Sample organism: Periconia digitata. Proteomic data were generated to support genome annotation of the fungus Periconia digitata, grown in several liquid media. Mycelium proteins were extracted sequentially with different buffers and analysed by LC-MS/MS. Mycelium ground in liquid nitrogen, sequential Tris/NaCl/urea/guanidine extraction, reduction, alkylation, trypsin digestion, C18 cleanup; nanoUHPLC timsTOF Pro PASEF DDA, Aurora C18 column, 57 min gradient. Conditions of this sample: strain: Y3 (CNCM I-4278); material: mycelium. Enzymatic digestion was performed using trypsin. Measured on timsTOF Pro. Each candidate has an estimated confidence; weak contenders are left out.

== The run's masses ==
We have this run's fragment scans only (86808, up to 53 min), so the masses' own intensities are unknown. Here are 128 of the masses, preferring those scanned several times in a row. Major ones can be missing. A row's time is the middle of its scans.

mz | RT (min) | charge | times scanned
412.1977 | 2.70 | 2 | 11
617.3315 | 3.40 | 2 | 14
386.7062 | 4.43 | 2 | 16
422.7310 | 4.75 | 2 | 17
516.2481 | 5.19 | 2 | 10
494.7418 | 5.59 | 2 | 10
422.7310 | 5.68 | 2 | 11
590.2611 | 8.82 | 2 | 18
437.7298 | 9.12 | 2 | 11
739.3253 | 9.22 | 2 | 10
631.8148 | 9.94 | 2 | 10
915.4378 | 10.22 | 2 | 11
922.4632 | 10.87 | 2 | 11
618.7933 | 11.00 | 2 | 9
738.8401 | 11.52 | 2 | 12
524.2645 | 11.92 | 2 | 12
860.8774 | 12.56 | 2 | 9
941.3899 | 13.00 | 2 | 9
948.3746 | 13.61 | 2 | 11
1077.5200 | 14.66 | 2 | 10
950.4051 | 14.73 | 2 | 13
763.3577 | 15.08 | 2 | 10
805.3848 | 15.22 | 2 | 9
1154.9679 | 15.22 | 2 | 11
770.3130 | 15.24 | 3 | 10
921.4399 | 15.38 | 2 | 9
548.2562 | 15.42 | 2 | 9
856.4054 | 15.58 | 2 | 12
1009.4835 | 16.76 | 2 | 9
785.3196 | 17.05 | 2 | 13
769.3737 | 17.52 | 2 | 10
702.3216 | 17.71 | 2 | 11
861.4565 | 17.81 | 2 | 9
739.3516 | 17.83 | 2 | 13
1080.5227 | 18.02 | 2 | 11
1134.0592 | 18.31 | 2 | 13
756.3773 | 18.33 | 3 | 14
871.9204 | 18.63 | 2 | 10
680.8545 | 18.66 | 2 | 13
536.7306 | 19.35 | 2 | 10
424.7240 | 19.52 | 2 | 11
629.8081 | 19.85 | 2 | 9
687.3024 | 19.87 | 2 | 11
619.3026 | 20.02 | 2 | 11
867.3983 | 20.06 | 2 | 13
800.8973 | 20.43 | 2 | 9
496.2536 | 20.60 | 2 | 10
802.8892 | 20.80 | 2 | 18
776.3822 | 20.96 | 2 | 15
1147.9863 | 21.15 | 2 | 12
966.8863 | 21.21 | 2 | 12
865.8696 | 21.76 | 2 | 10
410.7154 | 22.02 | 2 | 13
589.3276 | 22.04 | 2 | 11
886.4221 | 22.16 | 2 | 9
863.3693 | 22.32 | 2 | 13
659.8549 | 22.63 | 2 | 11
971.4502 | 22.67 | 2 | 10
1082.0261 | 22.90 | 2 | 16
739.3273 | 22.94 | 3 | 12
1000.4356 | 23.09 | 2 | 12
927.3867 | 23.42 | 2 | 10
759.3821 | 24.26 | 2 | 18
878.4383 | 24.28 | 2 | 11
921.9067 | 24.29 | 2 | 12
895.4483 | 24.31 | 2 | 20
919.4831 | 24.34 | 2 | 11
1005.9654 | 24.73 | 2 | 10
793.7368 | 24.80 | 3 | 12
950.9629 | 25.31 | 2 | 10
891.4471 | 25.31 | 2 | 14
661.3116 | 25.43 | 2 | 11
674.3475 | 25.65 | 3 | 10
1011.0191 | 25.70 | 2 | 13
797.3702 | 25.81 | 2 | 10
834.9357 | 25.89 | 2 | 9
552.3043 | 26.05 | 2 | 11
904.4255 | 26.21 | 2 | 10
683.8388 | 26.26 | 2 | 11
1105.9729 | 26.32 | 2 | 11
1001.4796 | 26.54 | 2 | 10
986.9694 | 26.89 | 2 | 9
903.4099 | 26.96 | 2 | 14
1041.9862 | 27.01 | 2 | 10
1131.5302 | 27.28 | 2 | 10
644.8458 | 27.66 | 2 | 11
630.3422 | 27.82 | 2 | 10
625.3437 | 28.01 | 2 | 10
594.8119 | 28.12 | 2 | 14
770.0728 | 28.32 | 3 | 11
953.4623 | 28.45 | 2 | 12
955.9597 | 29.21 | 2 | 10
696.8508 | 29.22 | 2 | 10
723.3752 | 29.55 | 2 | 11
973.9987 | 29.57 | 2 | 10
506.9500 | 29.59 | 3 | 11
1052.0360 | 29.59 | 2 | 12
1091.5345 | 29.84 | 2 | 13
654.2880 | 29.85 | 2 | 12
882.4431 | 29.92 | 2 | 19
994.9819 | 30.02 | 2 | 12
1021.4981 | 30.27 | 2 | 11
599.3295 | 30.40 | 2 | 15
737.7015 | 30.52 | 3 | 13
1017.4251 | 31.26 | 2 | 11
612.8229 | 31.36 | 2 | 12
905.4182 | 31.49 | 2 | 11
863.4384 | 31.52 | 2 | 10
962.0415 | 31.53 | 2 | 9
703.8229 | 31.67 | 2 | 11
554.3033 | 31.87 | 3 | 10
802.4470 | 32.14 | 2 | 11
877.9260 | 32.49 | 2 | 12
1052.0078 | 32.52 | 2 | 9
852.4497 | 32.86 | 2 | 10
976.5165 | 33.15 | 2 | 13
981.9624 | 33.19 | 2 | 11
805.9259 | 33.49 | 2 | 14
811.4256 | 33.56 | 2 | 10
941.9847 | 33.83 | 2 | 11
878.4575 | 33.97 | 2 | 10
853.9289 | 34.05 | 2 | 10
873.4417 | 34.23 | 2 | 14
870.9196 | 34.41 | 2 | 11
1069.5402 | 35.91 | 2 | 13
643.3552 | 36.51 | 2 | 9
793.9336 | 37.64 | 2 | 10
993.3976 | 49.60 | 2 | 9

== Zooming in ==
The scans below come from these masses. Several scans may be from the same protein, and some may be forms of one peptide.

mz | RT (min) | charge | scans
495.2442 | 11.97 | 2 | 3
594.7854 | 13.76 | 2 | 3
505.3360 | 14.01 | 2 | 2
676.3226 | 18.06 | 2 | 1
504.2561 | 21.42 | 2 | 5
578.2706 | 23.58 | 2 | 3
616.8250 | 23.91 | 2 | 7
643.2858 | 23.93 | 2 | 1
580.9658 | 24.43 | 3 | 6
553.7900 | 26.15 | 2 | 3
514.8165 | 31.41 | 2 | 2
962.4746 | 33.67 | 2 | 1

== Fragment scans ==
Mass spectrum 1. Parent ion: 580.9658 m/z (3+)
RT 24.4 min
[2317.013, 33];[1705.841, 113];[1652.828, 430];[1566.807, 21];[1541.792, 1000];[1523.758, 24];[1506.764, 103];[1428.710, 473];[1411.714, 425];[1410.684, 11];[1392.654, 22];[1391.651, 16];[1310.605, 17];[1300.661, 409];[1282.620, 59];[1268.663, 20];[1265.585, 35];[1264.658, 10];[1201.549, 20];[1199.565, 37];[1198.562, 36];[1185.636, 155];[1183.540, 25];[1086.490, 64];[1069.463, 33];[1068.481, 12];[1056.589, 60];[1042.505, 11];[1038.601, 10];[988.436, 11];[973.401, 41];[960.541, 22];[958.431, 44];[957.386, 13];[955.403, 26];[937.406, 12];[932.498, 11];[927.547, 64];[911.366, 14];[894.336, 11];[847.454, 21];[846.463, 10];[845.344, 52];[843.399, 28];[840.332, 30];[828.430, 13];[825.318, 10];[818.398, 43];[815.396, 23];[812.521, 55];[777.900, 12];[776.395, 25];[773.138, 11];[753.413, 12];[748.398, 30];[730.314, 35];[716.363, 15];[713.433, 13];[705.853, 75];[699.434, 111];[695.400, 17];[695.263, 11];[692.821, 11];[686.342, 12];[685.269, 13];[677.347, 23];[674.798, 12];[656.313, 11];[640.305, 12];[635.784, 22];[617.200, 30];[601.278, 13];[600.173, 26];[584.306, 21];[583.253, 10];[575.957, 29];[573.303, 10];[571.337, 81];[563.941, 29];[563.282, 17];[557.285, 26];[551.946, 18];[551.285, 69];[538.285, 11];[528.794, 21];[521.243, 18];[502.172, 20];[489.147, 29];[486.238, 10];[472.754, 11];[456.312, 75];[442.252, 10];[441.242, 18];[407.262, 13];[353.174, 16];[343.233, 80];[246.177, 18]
Marked peaks: y2+ +VK = 246.177, y3+ +P = 343.233, y4+ +I = 456.312, y5+ +D = 571.337, y6+ +K = 699.434, y7+ +L = 812.521, y8+ +D = 927.547, y9+ +E = 1056.589, y9++ = 528.794, y10+ +E = 1185.636, y11+ +D = 1300.661, y12+ +Q = 1428.710, y13+ +L = 1541.792, y14+++ +Q = 557.285, b4+ = 441.242, y9-H2O+ = 1038.601, y10-H2O++ = 584.306, y11-H2O+ = 1282.620, y12-H2O+ = 1410.684, y12-NH3+ = 1411.714, y12-H2O++ = 705.853, y13-H2O+ = 1523.758, y14-NH3+ = 1652.828, b8-H2O+ = 911.366, int. QDEE = 502.172
Possible identities:
1) AQLQDEEDLKDIPVK	99%

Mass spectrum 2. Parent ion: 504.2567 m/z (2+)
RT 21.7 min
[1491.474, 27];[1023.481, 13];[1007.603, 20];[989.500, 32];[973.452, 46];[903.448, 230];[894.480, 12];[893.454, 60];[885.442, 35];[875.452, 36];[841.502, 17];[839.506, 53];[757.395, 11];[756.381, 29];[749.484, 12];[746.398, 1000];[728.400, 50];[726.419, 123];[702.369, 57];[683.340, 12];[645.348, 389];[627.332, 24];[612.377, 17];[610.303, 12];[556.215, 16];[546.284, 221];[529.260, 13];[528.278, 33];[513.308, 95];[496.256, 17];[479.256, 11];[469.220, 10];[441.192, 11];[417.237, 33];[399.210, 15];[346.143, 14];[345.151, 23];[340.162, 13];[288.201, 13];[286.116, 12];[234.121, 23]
Marked peaks: y2+ +IR = 288.201, y4+ +EE = 546.284, y5+ +V = 645.348, y6+ +T = 746.398, y4-H2O+ = 528.278, y4-NH3+ = 529.260, y6-H2O+ = 728.400, y7-H2O+ = 875.452, b3-H2O+ = 345.151, b3-NH3+ = 346.143, a2+ = 234.121
Possible identities:
1) NFTVEEIR	99%

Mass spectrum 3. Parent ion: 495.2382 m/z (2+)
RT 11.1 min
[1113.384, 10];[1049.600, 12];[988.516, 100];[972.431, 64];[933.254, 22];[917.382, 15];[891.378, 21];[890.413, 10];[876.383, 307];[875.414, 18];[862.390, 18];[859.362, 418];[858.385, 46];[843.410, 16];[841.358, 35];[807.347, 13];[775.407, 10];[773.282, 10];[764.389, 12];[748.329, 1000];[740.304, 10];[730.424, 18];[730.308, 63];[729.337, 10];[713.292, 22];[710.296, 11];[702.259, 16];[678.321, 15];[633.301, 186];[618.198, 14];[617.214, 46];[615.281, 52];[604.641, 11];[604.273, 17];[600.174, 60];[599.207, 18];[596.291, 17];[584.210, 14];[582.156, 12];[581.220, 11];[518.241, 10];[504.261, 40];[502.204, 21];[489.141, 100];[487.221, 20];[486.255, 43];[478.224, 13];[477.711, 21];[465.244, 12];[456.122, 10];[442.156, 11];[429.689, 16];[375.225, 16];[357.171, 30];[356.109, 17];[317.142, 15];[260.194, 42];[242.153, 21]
Marked peaks: y2+ +LK = 260.194, y3+ +D = 375.225, y4+ +E = 504.261, y5+ +E = 633.301, y6+ +D = 748.329, y7+ +Q = 876.383, b3+ +LQD = 357.171, y4-H2O+ = 486.255, y6-H2O+ = 730.308, y7-H2O+ = 858.385, y7-NH3+ = 859.362, y7-H2O++ = 429.689, int. DEED = 489.141
Possible identities:
1) LQDEEDLK	99%

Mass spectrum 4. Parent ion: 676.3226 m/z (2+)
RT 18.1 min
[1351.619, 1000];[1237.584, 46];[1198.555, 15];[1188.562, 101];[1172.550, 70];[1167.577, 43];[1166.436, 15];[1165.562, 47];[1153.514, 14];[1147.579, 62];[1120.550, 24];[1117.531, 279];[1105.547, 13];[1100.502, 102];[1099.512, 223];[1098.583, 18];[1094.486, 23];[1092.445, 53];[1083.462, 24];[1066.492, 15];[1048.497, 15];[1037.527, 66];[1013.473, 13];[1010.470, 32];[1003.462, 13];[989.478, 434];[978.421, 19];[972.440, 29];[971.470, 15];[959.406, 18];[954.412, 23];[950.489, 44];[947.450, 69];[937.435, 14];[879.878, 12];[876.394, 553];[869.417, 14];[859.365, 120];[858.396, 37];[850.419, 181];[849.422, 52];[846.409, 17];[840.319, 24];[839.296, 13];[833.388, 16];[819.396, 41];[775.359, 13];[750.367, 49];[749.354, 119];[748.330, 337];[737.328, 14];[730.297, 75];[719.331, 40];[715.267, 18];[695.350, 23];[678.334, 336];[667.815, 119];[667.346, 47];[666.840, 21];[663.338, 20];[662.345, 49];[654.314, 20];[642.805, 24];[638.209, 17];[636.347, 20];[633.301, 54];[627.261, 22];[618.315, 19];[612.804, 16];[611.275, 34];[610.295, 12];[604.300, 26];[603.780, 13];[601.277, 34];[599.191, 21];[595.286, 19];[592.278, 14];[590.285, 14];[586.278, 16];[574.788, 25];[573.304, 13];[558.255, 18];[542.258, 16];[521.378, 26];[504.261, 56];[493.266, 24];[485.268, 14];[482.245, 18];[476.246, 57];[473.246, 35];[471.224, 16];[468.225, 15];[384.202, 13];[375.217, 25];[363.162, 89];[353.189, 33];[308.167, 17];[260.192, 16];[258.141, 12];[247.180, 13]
Compared with scan 3, this peptide measures about 362.17 Da heavier. The peaks in common include that scan's y2+, y3+, y4+, y5+, y6+ and y7+. Moved by the same mass: scan 3's b3+ to 719.331 (b6+ here).
Marked peaks: y2+ +LK = 260.192, y3+ +D = 375.217, y4+ +E = 504.261, y5+ +E = 633.301, y6+ +D = 748.330, y7+ +Q = 876.394, y8+ +L = 989.478, y9+ +Q = 1117.531, y10+ +A = 1188.562, b3+ +YAQ = 363.162, b4+ +L = 476.246, b5+ +Q = 604.300, b6+ +D = 719.331, b9+ +EED = 1092.445, y7-NH3+ = 859.365, y8-H2O+ = 971.470, y8-NH3+ = 972.440, y9-H2O+ = 1099.512, y9-NH3+ = 1100.502, y10-NH3++ = 586.278, b8-H2O+ = 959.406, precursor-NH3++ = 667.815, precursor+ = 1351.619
Possible identities:
1) YAQLQDEEDLK	99%

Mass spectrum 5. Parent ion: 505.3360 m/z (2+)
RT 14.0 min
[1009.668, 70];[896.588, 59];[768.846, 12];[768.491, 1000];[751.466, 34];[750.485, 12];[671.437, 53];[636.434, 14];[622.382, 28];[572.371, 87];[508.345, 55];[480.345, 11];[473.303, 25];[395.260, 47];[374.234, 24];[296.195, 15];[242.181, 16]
Marked peaks: y3+ +INK = 374.234, y4+ +V = 473.303, y5+ +V = 572.371, y6+ +V = 671.437, y7+ +P = 768.491, y8+ +K = 896.588, b2+ +IK = 242.181, b6+ = 636.434, y7-NH3+ = 751.466, precursor+ = 1009.668, int. PVV = 296.195, int. PVVV = 395.260, int. PVVVI = 508.345, int. PVVVIN = 622.382
Possible identities:
1) IKPVVVINK	99%

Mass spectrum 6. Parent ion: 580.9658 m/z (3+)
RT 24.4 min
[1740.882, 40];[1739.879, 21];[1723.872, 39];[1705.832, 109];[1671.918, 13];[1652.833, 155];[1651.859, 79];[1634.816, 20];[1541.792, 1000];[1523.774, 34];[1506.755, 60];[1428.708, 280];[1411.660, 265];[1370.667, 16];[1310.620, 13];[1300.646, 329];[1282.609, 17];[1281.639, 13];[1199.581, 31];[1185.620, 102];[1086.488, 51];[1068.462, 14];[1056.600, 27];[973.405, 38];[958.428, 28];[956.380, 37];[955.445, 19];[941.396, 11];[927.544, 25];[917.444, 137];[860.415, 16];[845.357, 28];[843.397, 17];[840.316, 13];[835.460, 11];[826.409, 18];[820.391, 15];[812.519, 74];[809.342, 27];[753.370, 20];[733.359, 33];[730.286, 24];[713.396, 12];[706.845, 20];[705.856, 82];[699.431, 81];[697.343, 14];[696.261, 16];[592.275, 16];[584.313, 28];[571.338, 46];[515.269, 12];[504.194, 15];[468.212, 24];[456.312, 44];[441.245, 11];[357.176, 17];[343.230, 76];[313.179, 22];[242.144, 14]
The same precursor as scan 1 and at about the same time. The peaks in common include that scan's y6+, y7+, y8+, y9+, y10+, y11+, y12+ and y13+.
Marked peaks: y3+ +PVK = 343.230, y4+ +I = 456.312, y5+ +D = 571.338, y6+ +K = 699.431, y7+ +L = 812.519, y8+ +D = 927.544, y9+ +E = 1056.600, y10+ +E = 1185.620, y11+ +D = 1300.646, y12+ +Q = 1428.708, y13+ +L = 1541.792, b3+ +AQL = 313.179, b4+ +Q = 441.245, y10-H2O++ = 584.313, y12-NH3+ = 1411.660, y12-H2O++ = 705.856, y13-H2O+ = 1523.774, y14-H2O+ = 1651.859, y14-NH3+ = 1652.833, y14-H2O++ = 826.409, precursor+ = 1740.882, int. LQD = 357.176
Possible identities:
1) AQLQDEEDLKDIPVK	99%

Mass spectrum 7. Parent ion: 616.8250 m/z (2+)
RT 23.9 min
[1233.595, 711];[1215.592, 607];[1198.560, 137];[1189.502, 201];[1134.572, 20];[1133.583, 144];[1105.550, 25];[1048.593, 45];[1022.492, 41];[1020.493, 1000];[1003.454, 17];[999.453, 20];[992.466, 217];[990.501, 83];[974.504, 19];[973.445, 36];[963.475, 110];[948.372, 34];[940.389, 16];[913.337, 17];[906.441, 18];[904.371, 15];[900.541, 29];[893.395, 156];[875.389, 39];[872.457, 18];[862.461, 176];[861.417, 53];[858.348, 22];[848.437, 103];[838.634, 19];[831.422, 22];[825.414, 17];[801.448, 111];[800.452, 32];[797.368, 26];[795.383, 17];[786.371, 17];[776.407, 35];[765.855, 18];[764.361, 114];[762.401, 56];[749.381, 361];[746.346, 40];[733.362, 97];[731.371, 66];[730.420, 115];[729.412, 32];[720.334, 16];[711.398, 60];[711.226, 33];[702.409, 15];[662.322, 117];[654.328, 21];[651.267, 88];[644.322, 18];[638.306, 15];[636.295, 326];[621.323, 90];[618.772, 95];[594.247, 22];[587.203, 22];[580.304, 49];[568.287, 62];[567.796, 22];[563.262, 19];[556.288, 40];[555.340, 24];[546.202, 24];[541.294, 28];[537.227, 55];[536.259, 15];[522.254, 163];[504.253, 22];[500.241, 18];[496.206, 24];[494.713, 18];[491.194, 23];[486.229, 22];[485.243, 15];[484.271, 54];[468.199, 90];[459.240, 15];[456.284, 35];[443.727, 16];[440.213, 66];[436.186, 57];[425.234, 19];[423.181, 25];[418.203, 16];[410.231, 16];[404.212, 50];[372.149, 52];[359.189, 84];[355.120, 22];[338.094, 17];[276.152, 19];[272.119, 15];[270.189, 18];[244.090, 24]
Marked peaks: y3+ +PDK = 359.189, y4+ +Y = 522.254, y5+ +V = 621.323, y6+ +Q = 749.381, y7+ +V = 848.437, y8+ +D = 963.475, y9+ +G = 1020.493, y10+ +L = 1133.583, b5+ = 484.271, b7+ +QV = 711.398, y4-H2O+ = 504.253, y6-H2O+ = 731.371, y7-NH3+ = 831.422, y9-NH3+ = 1003.454
Possible identities:
1) VLGDVQVYPDK	99%
Probable co-eluting peptide: EIVELNGMSDK (2+, m/z 617.80): y5+ = 537.227, y7+ = 764.361, y8+ = 893.395, y9+ = 992.466, y10+ = 1105.550

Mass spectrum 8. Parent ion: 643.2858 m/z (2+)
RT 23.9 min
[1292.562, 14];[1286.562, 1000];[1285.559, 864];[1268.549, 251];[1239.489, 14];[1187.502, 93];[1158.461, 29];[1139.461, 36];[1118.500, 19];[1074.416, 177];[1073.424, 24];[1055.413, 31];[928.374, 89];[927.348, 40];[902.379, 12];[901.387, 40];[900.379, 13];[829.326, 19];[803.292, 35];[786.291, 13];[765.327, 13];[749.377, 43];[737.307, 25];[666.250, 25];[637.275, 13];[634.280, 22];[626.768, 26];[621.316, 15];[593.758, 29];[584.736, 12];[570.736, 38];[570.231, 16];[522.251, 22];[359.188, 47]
Marked peaks: y3+ +PDK = 359.188, y4+ +Y = 522.251, y5+ +V = 621.316, y6+ +Q = 749.377, y9+ +GD(+52.91)V = 1073.424, y10++ +L = 593.758, b10+ = 1139.461, y9-H2O+ = 1055.413, y10-H2O++ = 584.736, precursor-H2O++ = 634.280, precursor+ = 1285.559, precursor+ iso1 = 1286.562
Possible identities:
1) VLGDVQVYPDK plus an iron(III) ion in place of three protons (+52.911 Da), site not determined	40%
2) something unlisted	60%

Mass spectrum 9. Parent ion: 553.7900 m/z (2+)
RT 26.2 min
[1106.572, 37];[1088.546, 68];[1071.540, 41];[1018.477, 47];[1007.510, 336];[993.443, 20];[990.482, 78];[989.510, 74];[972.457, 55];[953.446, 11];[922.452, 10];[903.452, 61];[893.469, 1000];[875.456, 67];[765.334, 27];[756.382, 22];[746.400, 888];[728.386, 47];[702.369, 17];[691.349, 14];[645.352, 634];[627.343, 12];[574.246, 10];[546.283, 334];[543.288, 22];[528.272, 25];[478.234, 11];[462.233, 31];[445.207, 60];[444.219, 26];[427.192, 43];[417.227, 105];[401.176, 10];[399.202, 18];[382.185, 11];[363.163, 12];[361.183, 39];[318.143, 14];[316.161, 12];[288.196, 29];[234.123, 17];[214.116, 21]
Compared with scan 2, the neutral mass is about 99.07 Da heavier. The peaks in common include scan 2's y2+, y4+, y5+ and y6+.
Marked peaks: y2+ +IR = 288.196, y4+ +EE = 546.283, y5+ +V = 645.352, y6+ +T = 746.400, y7+ +F = 893.469, y8+ +N = 1007.510, b2+ +VN = 214.116, b3+ +F = 361.183, b4+ +T = 462.233, y4-H2O+ = 528.272, y5-H2O+ = 627.343, y6-H2O+ = 728.386, y7-H2O+ = 875.456, y8-H2O+ = 989.510, y8-NH3+ = 990.482, b4-H2O+ = 444.219, b4-NH3+ = 445.207, b5-H2O+ = 543.288, precursor+ = 1106.572, int. NFT = 363.163
Possible identities:
1) VNFTVEEIR	99%

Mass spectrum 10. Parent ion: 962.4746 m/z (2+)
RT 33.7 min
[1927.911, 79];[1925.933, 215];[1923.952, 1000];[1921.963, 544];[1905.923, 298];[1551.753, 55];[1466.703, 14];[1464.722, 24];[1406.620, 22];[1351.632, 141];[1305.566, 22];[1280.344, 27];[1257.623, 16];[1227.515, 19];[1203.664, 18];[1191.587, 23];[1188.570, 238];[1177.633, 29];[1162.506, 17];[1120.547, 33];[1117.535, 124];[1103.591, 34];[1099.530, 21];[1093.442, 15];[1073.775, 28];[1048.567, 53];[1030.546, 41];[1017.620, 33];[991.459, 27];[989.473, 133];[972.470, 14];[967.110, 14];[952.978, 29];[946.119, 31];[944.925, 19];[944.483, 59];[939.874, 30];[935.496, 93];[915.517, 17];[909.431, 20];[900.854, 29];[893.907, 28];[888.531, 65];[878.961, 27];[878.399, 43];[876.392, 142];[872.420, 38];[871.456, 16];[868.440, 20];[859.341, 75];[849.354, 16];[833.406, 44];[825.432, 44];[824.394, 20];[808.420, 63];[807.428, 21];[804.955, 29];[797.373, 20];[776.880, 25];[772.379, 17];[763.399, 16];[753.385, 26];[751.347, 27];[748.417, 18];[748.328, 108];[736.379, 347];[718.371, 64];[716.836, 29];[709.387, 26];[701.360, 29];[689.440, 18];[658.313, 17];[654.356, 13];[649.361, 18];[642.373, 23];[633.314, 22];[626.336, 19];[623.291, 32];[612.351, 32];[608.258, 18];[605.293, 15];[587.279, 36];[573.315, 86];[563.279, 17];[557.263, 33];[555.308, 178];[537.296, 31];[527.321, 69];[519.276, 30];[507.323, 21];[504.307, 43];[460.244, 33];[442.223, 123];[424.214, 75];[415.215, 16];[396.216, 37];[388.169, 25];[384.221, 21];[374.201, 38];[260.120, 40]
Against scan 4, this peptide measures about 572.30 Da heavier. Shared peaks include scan 4's y5+, y6+, y7+, y8+, y9+ and y10+. Shifted by that mass: scan 4's b4+ to 1048.567 (b10+ here).
Marked peaks: y5+ = 633.314, y6+ +D = 748.328, y7+ +Q = 876.392, y8+ +L = 989.473, y9+ +Q = 1117.535, y10+ +A = 1188.570, y11+ +Y = 1351.632, y12+ +L = 1464.722, y13+ +S = 1551.753, y15++ +AI = 868.440, b3+ +STA = 260.120, b5+ +IS = 460.244, b6+ +L = 573.315, b7+ +Y = 736.379, b8+ +A = 807.428, b9+ +Q = 935.496, b10+ +L = 1048.567, y8-NH3+ = 972.470, y9-H2O+ = 1099.530, y14-NH3++ = 824.394, b5-H2O+ = 442.223, b6-H2O+ = 555.308, b7-H2O+ = 718.371, b10-H2O+ = 1030.546, precursor+ = 1923.952
Possible identities:
1) STAISLYAQLQDEEDLK	99%

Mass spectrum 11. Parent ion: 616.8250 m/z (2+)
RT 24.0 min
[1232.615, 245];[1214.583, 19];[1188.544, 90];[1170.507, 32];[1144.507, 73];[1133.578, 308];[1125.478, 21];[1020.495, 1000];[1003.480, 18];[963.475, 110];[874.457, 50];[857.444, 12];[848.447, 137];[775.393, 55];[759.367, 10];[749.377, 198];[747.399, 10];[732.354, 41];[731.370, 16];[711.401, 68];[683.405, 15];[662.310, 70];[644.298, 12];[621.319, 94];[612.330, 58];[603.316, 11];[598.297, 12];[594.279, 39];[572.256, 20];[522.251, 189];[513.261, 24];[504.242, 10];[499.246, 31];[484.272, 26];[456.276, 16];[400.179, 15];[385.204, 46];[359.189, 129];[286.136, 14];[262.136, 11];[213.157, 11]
The same precursor as scan 7 and at about the same time. Recurring here: that scan's y3+, y4+, y5+, y6+, y7+, y8+, y9+ and y10+.
Marked peaks: y2+ +DK = 262.136, y3+ +P = 359.189, y4+ +Y = 522.251, y5+ +V = 621.319, y6+ +Q = 749.377, y7+ +V = 848.447, y8+ +D = 963.475, y9+ +G = 1020.495, y10+ +L = 1133.578, b2+ +VL = 213.157, b4+ +GD = 385.204, b5+ +V = 484.272, b6+ +Q = 612.330, b7+ +V = 711.401, b8+ +Y = 874.457, y4-H2O+ = 504.242, y5-H2O+ = 603.316, y6-H2O+ = 731.370, y6-NH3+ = 732.354, y9-NH3+ = 1003.480, b8-NH3+ = 857.444, a5+ = 456.276, a7+ = 683.405, int. LGD = 286.136, int. GDVQ = 400.179
Possible identities:
1) VLGDVQVYPDK	99%

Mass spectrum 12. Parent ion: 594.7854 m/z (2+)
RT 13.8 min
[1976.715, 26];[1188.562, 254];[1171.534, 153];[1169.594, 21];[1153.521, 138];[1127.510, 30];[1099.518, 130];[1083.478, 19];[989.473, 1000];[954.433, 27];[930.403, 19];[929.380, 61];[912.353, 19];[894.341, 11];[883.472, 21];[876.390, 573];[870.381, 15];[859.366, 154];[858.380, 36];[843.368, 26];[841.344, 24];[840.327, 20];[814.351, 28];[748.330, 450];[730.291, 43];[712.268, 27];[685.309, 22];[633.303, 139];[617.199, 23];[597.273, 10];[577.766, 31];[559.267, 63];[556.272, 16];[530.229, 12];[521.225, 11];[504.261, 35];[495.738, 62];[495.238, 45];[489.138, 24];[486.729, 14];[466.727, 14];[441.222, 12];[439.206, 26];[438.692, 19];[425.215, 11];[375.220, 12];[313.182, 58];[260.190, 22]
Compared with scan 4, the neutral mass is about 163.07 Da lighter. Recurring here: that scan's y3+, y4+, y5+, y6+, y7+ and y8+. Shifted by that mass: that scan's b9+ to 929.380 (b8+ here).
Marked peaks: y3+ +DLK = 375.220, y4+ +E = 504.261, y5+ +E = 633.303, y6+ +D = 748.330, y7+ +Q = 876.390, y7++ = 438.692, y8+ +L = 989.473, y8++ = 495.238, y9++ +Q = 559.267, b3+ +AQL = 313.182, b5+ +QD = 556.272, b6+ +E = 685.309, b7+ +E = 814.351, b8+ +D = 929.380, y7-H2O+ = 858.380, y7-NH3+ = 859.366, y8-NH3++ = 486.729, y9-H2O+ = 1099.518, b8-NH3+ = 912.353, precursor+ = 1188.562
Possible identities:
1) AQLQDEEDLK	99%

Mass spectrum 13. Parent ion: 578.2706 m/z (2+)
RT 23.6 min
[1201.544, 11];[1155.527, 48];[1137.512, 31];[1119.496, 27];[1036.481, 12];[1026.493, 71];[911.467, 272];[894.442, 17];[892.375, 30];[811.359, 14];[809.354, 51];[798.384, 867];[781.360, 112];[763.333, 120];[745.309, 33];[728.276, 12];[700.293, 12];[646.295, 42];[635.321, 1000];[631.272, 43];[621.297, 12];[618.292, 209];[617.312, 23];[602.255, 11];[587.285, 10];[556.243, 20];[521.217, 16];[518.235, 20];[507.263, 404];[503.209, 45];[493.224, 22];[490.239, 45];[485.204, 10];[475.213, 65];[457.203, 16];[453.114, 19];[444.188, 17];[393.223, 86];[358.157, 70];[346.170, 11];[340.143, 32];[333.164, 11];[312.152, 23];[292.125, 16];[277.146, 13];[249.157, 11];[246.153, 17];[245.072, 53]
Marked peaks: y2+ +AR = 246.153, y3+ +F = 393.223, y4+ +N = 507.263, y5+ +Q = 635.321, y6+ +Y = 798.384, y7+ +L = 911.467, y8+ +D = 1026.493, b2+ +ED = 245.072, b3+ +L = 358.157, b4+ +Y = 521.217, b6+ +QN = 763.333, y4-NH3+ = 490.239, y5-NH3+ = 618.292, y6-NH3+ = 781.360, y7-NH3+ = 894.442, b3-H2O+ = 340.143, b4-H2O+ = 503.209, b5-H2O+ = 631.272, b6-H2O+ = 745.309, b7-H2O+ = 892.375, a4+ = 493.224, precursor+ = 1155.527, int. YQ = 292.125
Possible identities:
1) EDLYQNFAR	99%

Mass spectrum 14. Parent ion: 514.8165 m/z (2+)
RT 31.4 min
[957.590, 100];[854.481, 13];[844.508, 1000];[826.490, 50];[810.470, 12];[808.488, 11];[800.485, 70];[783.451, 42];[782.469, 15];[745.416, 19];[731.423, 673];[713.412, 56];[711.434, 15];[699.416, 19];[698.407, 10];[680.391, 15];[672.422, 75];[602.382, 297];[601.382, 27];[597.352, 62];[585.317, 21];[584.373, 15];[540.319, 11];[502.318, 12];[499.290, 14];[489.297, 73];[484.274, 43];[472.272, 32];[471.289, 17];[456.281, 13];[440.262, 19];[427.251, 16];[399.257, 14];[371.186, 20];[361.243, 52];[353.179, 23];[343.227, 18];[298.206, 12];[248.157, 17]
Marked peaks: y2+ +TK = 248.157, y3+ +L = 361.243, y4+ +Q = 489.297, y5+ +L = 602.382, y6+ +E = 731.423, y7+ +L = 844.508, y8+ +L = 957.590, b3+ +ALL = 298.206, b4+ +E = 427.251, y3-H2O+ = 343.227, y4-H2O+ = 471.289, y4-NH3+ = 472.272, y5-H2O+ = 584.373, y6-H2O+ = 713.412, y7-H2O+ = 826.490, a4+ = 399.257, int. ELQ-H2O = 353.179, int. ELQ = 371.186, int. LQLT = 456.281, int. LELQ = 484.274
Possible identities:
1) ALLELQLTK	99%

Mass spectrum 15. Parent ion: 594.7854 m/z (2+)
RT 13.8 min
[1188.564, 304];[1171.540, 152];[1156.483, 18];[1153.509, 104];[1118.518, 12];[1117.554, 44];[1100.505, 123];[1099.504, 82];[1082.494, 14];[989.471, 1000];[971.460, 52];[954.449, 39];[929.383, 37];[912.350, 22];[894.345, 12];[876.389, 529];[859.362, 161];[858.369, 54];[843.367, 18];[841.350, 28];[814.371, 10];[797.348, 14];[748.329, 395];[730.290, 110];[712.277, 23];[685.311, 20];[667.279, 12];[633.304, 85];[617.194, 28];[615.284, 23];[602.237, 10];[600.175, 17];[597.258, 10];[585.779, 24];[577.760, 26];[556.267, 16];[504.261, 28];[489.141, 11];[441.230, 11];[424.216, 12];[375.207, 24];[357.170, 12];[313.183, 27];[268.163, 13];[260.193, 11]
The same precursor as scan 12 and at about the same time. Shared peaks include that scan's b5+, b6+, b8+, y4+, y5+, y6+, y7+ and y8+.
Marked peaks: y2+ +LK = 260.193, y4+ +ED = 504.261, y5+ +E = 633.304, y6+ +D = 748.329, y7+ +Q = 876.389, y8+ +L = 989.471, b3+ +AQL = 313.183, b5+ +QD = 556.267, b6+ +E = 685.311, b8+ +ED = 929.383, y5-H2O+ = 615.284, y7-H2O+ = 858.369, y7-NH3+ = 859.362, y8-H2O+ = 971.460, y9-H2O+ = 1099.504, y9-NH3+ = 1100.505, b4-NH3+ = 424.216, b8-NH3+ = 912.350, precursor-H2O++ = 585.779, precursor+ = 1188.564, int. DEED = 489.141
Possible identities:
1) AQLQDEEDLK	99%

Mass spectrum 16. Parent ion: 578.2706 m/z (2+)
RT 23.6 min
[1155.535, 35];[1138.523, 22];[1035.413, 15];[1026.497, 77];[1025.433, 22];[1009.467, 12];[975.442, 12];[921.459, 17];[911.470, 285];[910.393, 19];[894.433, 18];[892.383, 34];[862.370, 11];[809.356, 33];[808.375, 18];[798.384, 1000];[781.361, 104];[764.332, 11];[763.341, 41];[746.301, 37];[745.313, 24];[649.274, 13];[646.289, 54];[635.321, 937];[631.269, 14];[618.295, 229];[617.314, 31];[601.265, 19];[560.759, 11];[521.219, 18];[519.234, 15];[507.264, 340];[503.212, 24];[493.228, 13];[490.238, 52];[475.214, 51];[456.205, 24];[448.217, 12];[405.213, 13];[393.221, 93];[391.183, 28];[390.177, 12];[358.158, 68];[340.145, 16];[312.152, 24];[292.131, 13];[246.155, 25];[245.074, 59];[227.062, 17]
Same precursor as scan 13 and at about the same time. Shared peaks include scan 13's b4+, y2+, y3+, y4+, y5+, y6+, y7+ and y8+.
Marked peaks: y2+ +AR = 246.155, y3+ +F = 393.221, y4+ +N = 507.264, y5+ +Q = 635.321, y6+ +Y = 798.384, y7+ +L = 911.470, y8+ +D = 1026.497, b2+ +ED = 245.074, b3+ +L = 358.158, b4+ +Y = 521.219, b5+ +Q = 649.274, b7+ +NF = 910.393, y4-NH3+ = 490.238, y5-NH3+ = 618.295, y6-NH3+ = 781.361, y6-NH3++ = 391.183, y7-NH3+ = 894.433, y8-NH3+ = 1009.467, b2-H2O+ = 227.062, b3-H2O+ = 340.145, b4-H2O+ = 503.212, b5-H2O+ = 631.269, b6-H2O+ = 745.313, b6-NH3+ = 746.301, b7-H2O+ = 892.383, a4+ = 493.228, precursor+ = 1155.535, int. QNF = 390.177, int. LYQ = 405.213
Possible identities:
1) EDLYQNFAR	99%

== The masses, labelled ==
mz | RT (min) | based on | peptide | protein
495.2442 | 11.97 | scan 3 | LQDEEDLK | Elongation factor 2 (A0A9W4XJB9)
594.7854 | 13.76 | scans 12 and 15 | AQLQDEEDLK | Elongation factor 2 (A0A9W4XJB9)
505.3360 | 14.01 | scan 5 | IKPVVVINK | Elongation factor 2 (A0A9W4XJB9)
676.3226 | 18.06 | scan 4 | YAQLQDEEDLK | Elongation factor 2 (A0A9W4XJB9)
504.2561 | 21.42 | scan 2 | NFTVEEIR | Elongation factor 2 (A0A9W4XJB9)
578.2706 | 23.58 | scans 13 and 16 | EDLYQNFAR | Elongation factor 2 (A0A9W4XJB9)
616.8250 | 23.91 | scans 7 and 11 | VLGDVQVYPDK | Elongation factor 2 (A0A9W4XJB9)
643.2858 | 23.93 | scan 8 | VLGDVQVYPDK, carrying an iron(III) ion in place of three protons (+52.911 Da) at an undetermined site (only a guess) | Elongation factor 2 (A0A9W4XJB9), if the peptide is right
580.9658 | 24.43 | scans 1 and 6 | AQLQDEEDLKDIPVK | Elongation factor 2 (A0A9W4XJB9)
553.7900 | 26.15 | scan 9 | VNFTVEEIR | Elongation factor 2 (A0A9W4XJB9)
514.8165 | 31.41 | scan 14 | ALLELQLTK | Elongation factor 2 (A0A9W4XJB9)
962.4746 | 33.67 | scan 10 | STAISLYAQLQDEEDLK | Elongation factor 2 (A0A9W4XJB9)

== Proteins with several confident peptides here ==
- Scans 1, 2, 3, 4, 5, 6, 7, 9, 10, 11, 12, 13, 14, 15 and 16: 11 peptides of Elongation factor 2 (PDIGIT_LOCUS278, A0A9W4XJB9). These scans cover residues 2-10, 72-93, 152-160, 164-181 and 197-207 of its 843 residues. Scan 8 may belong here too.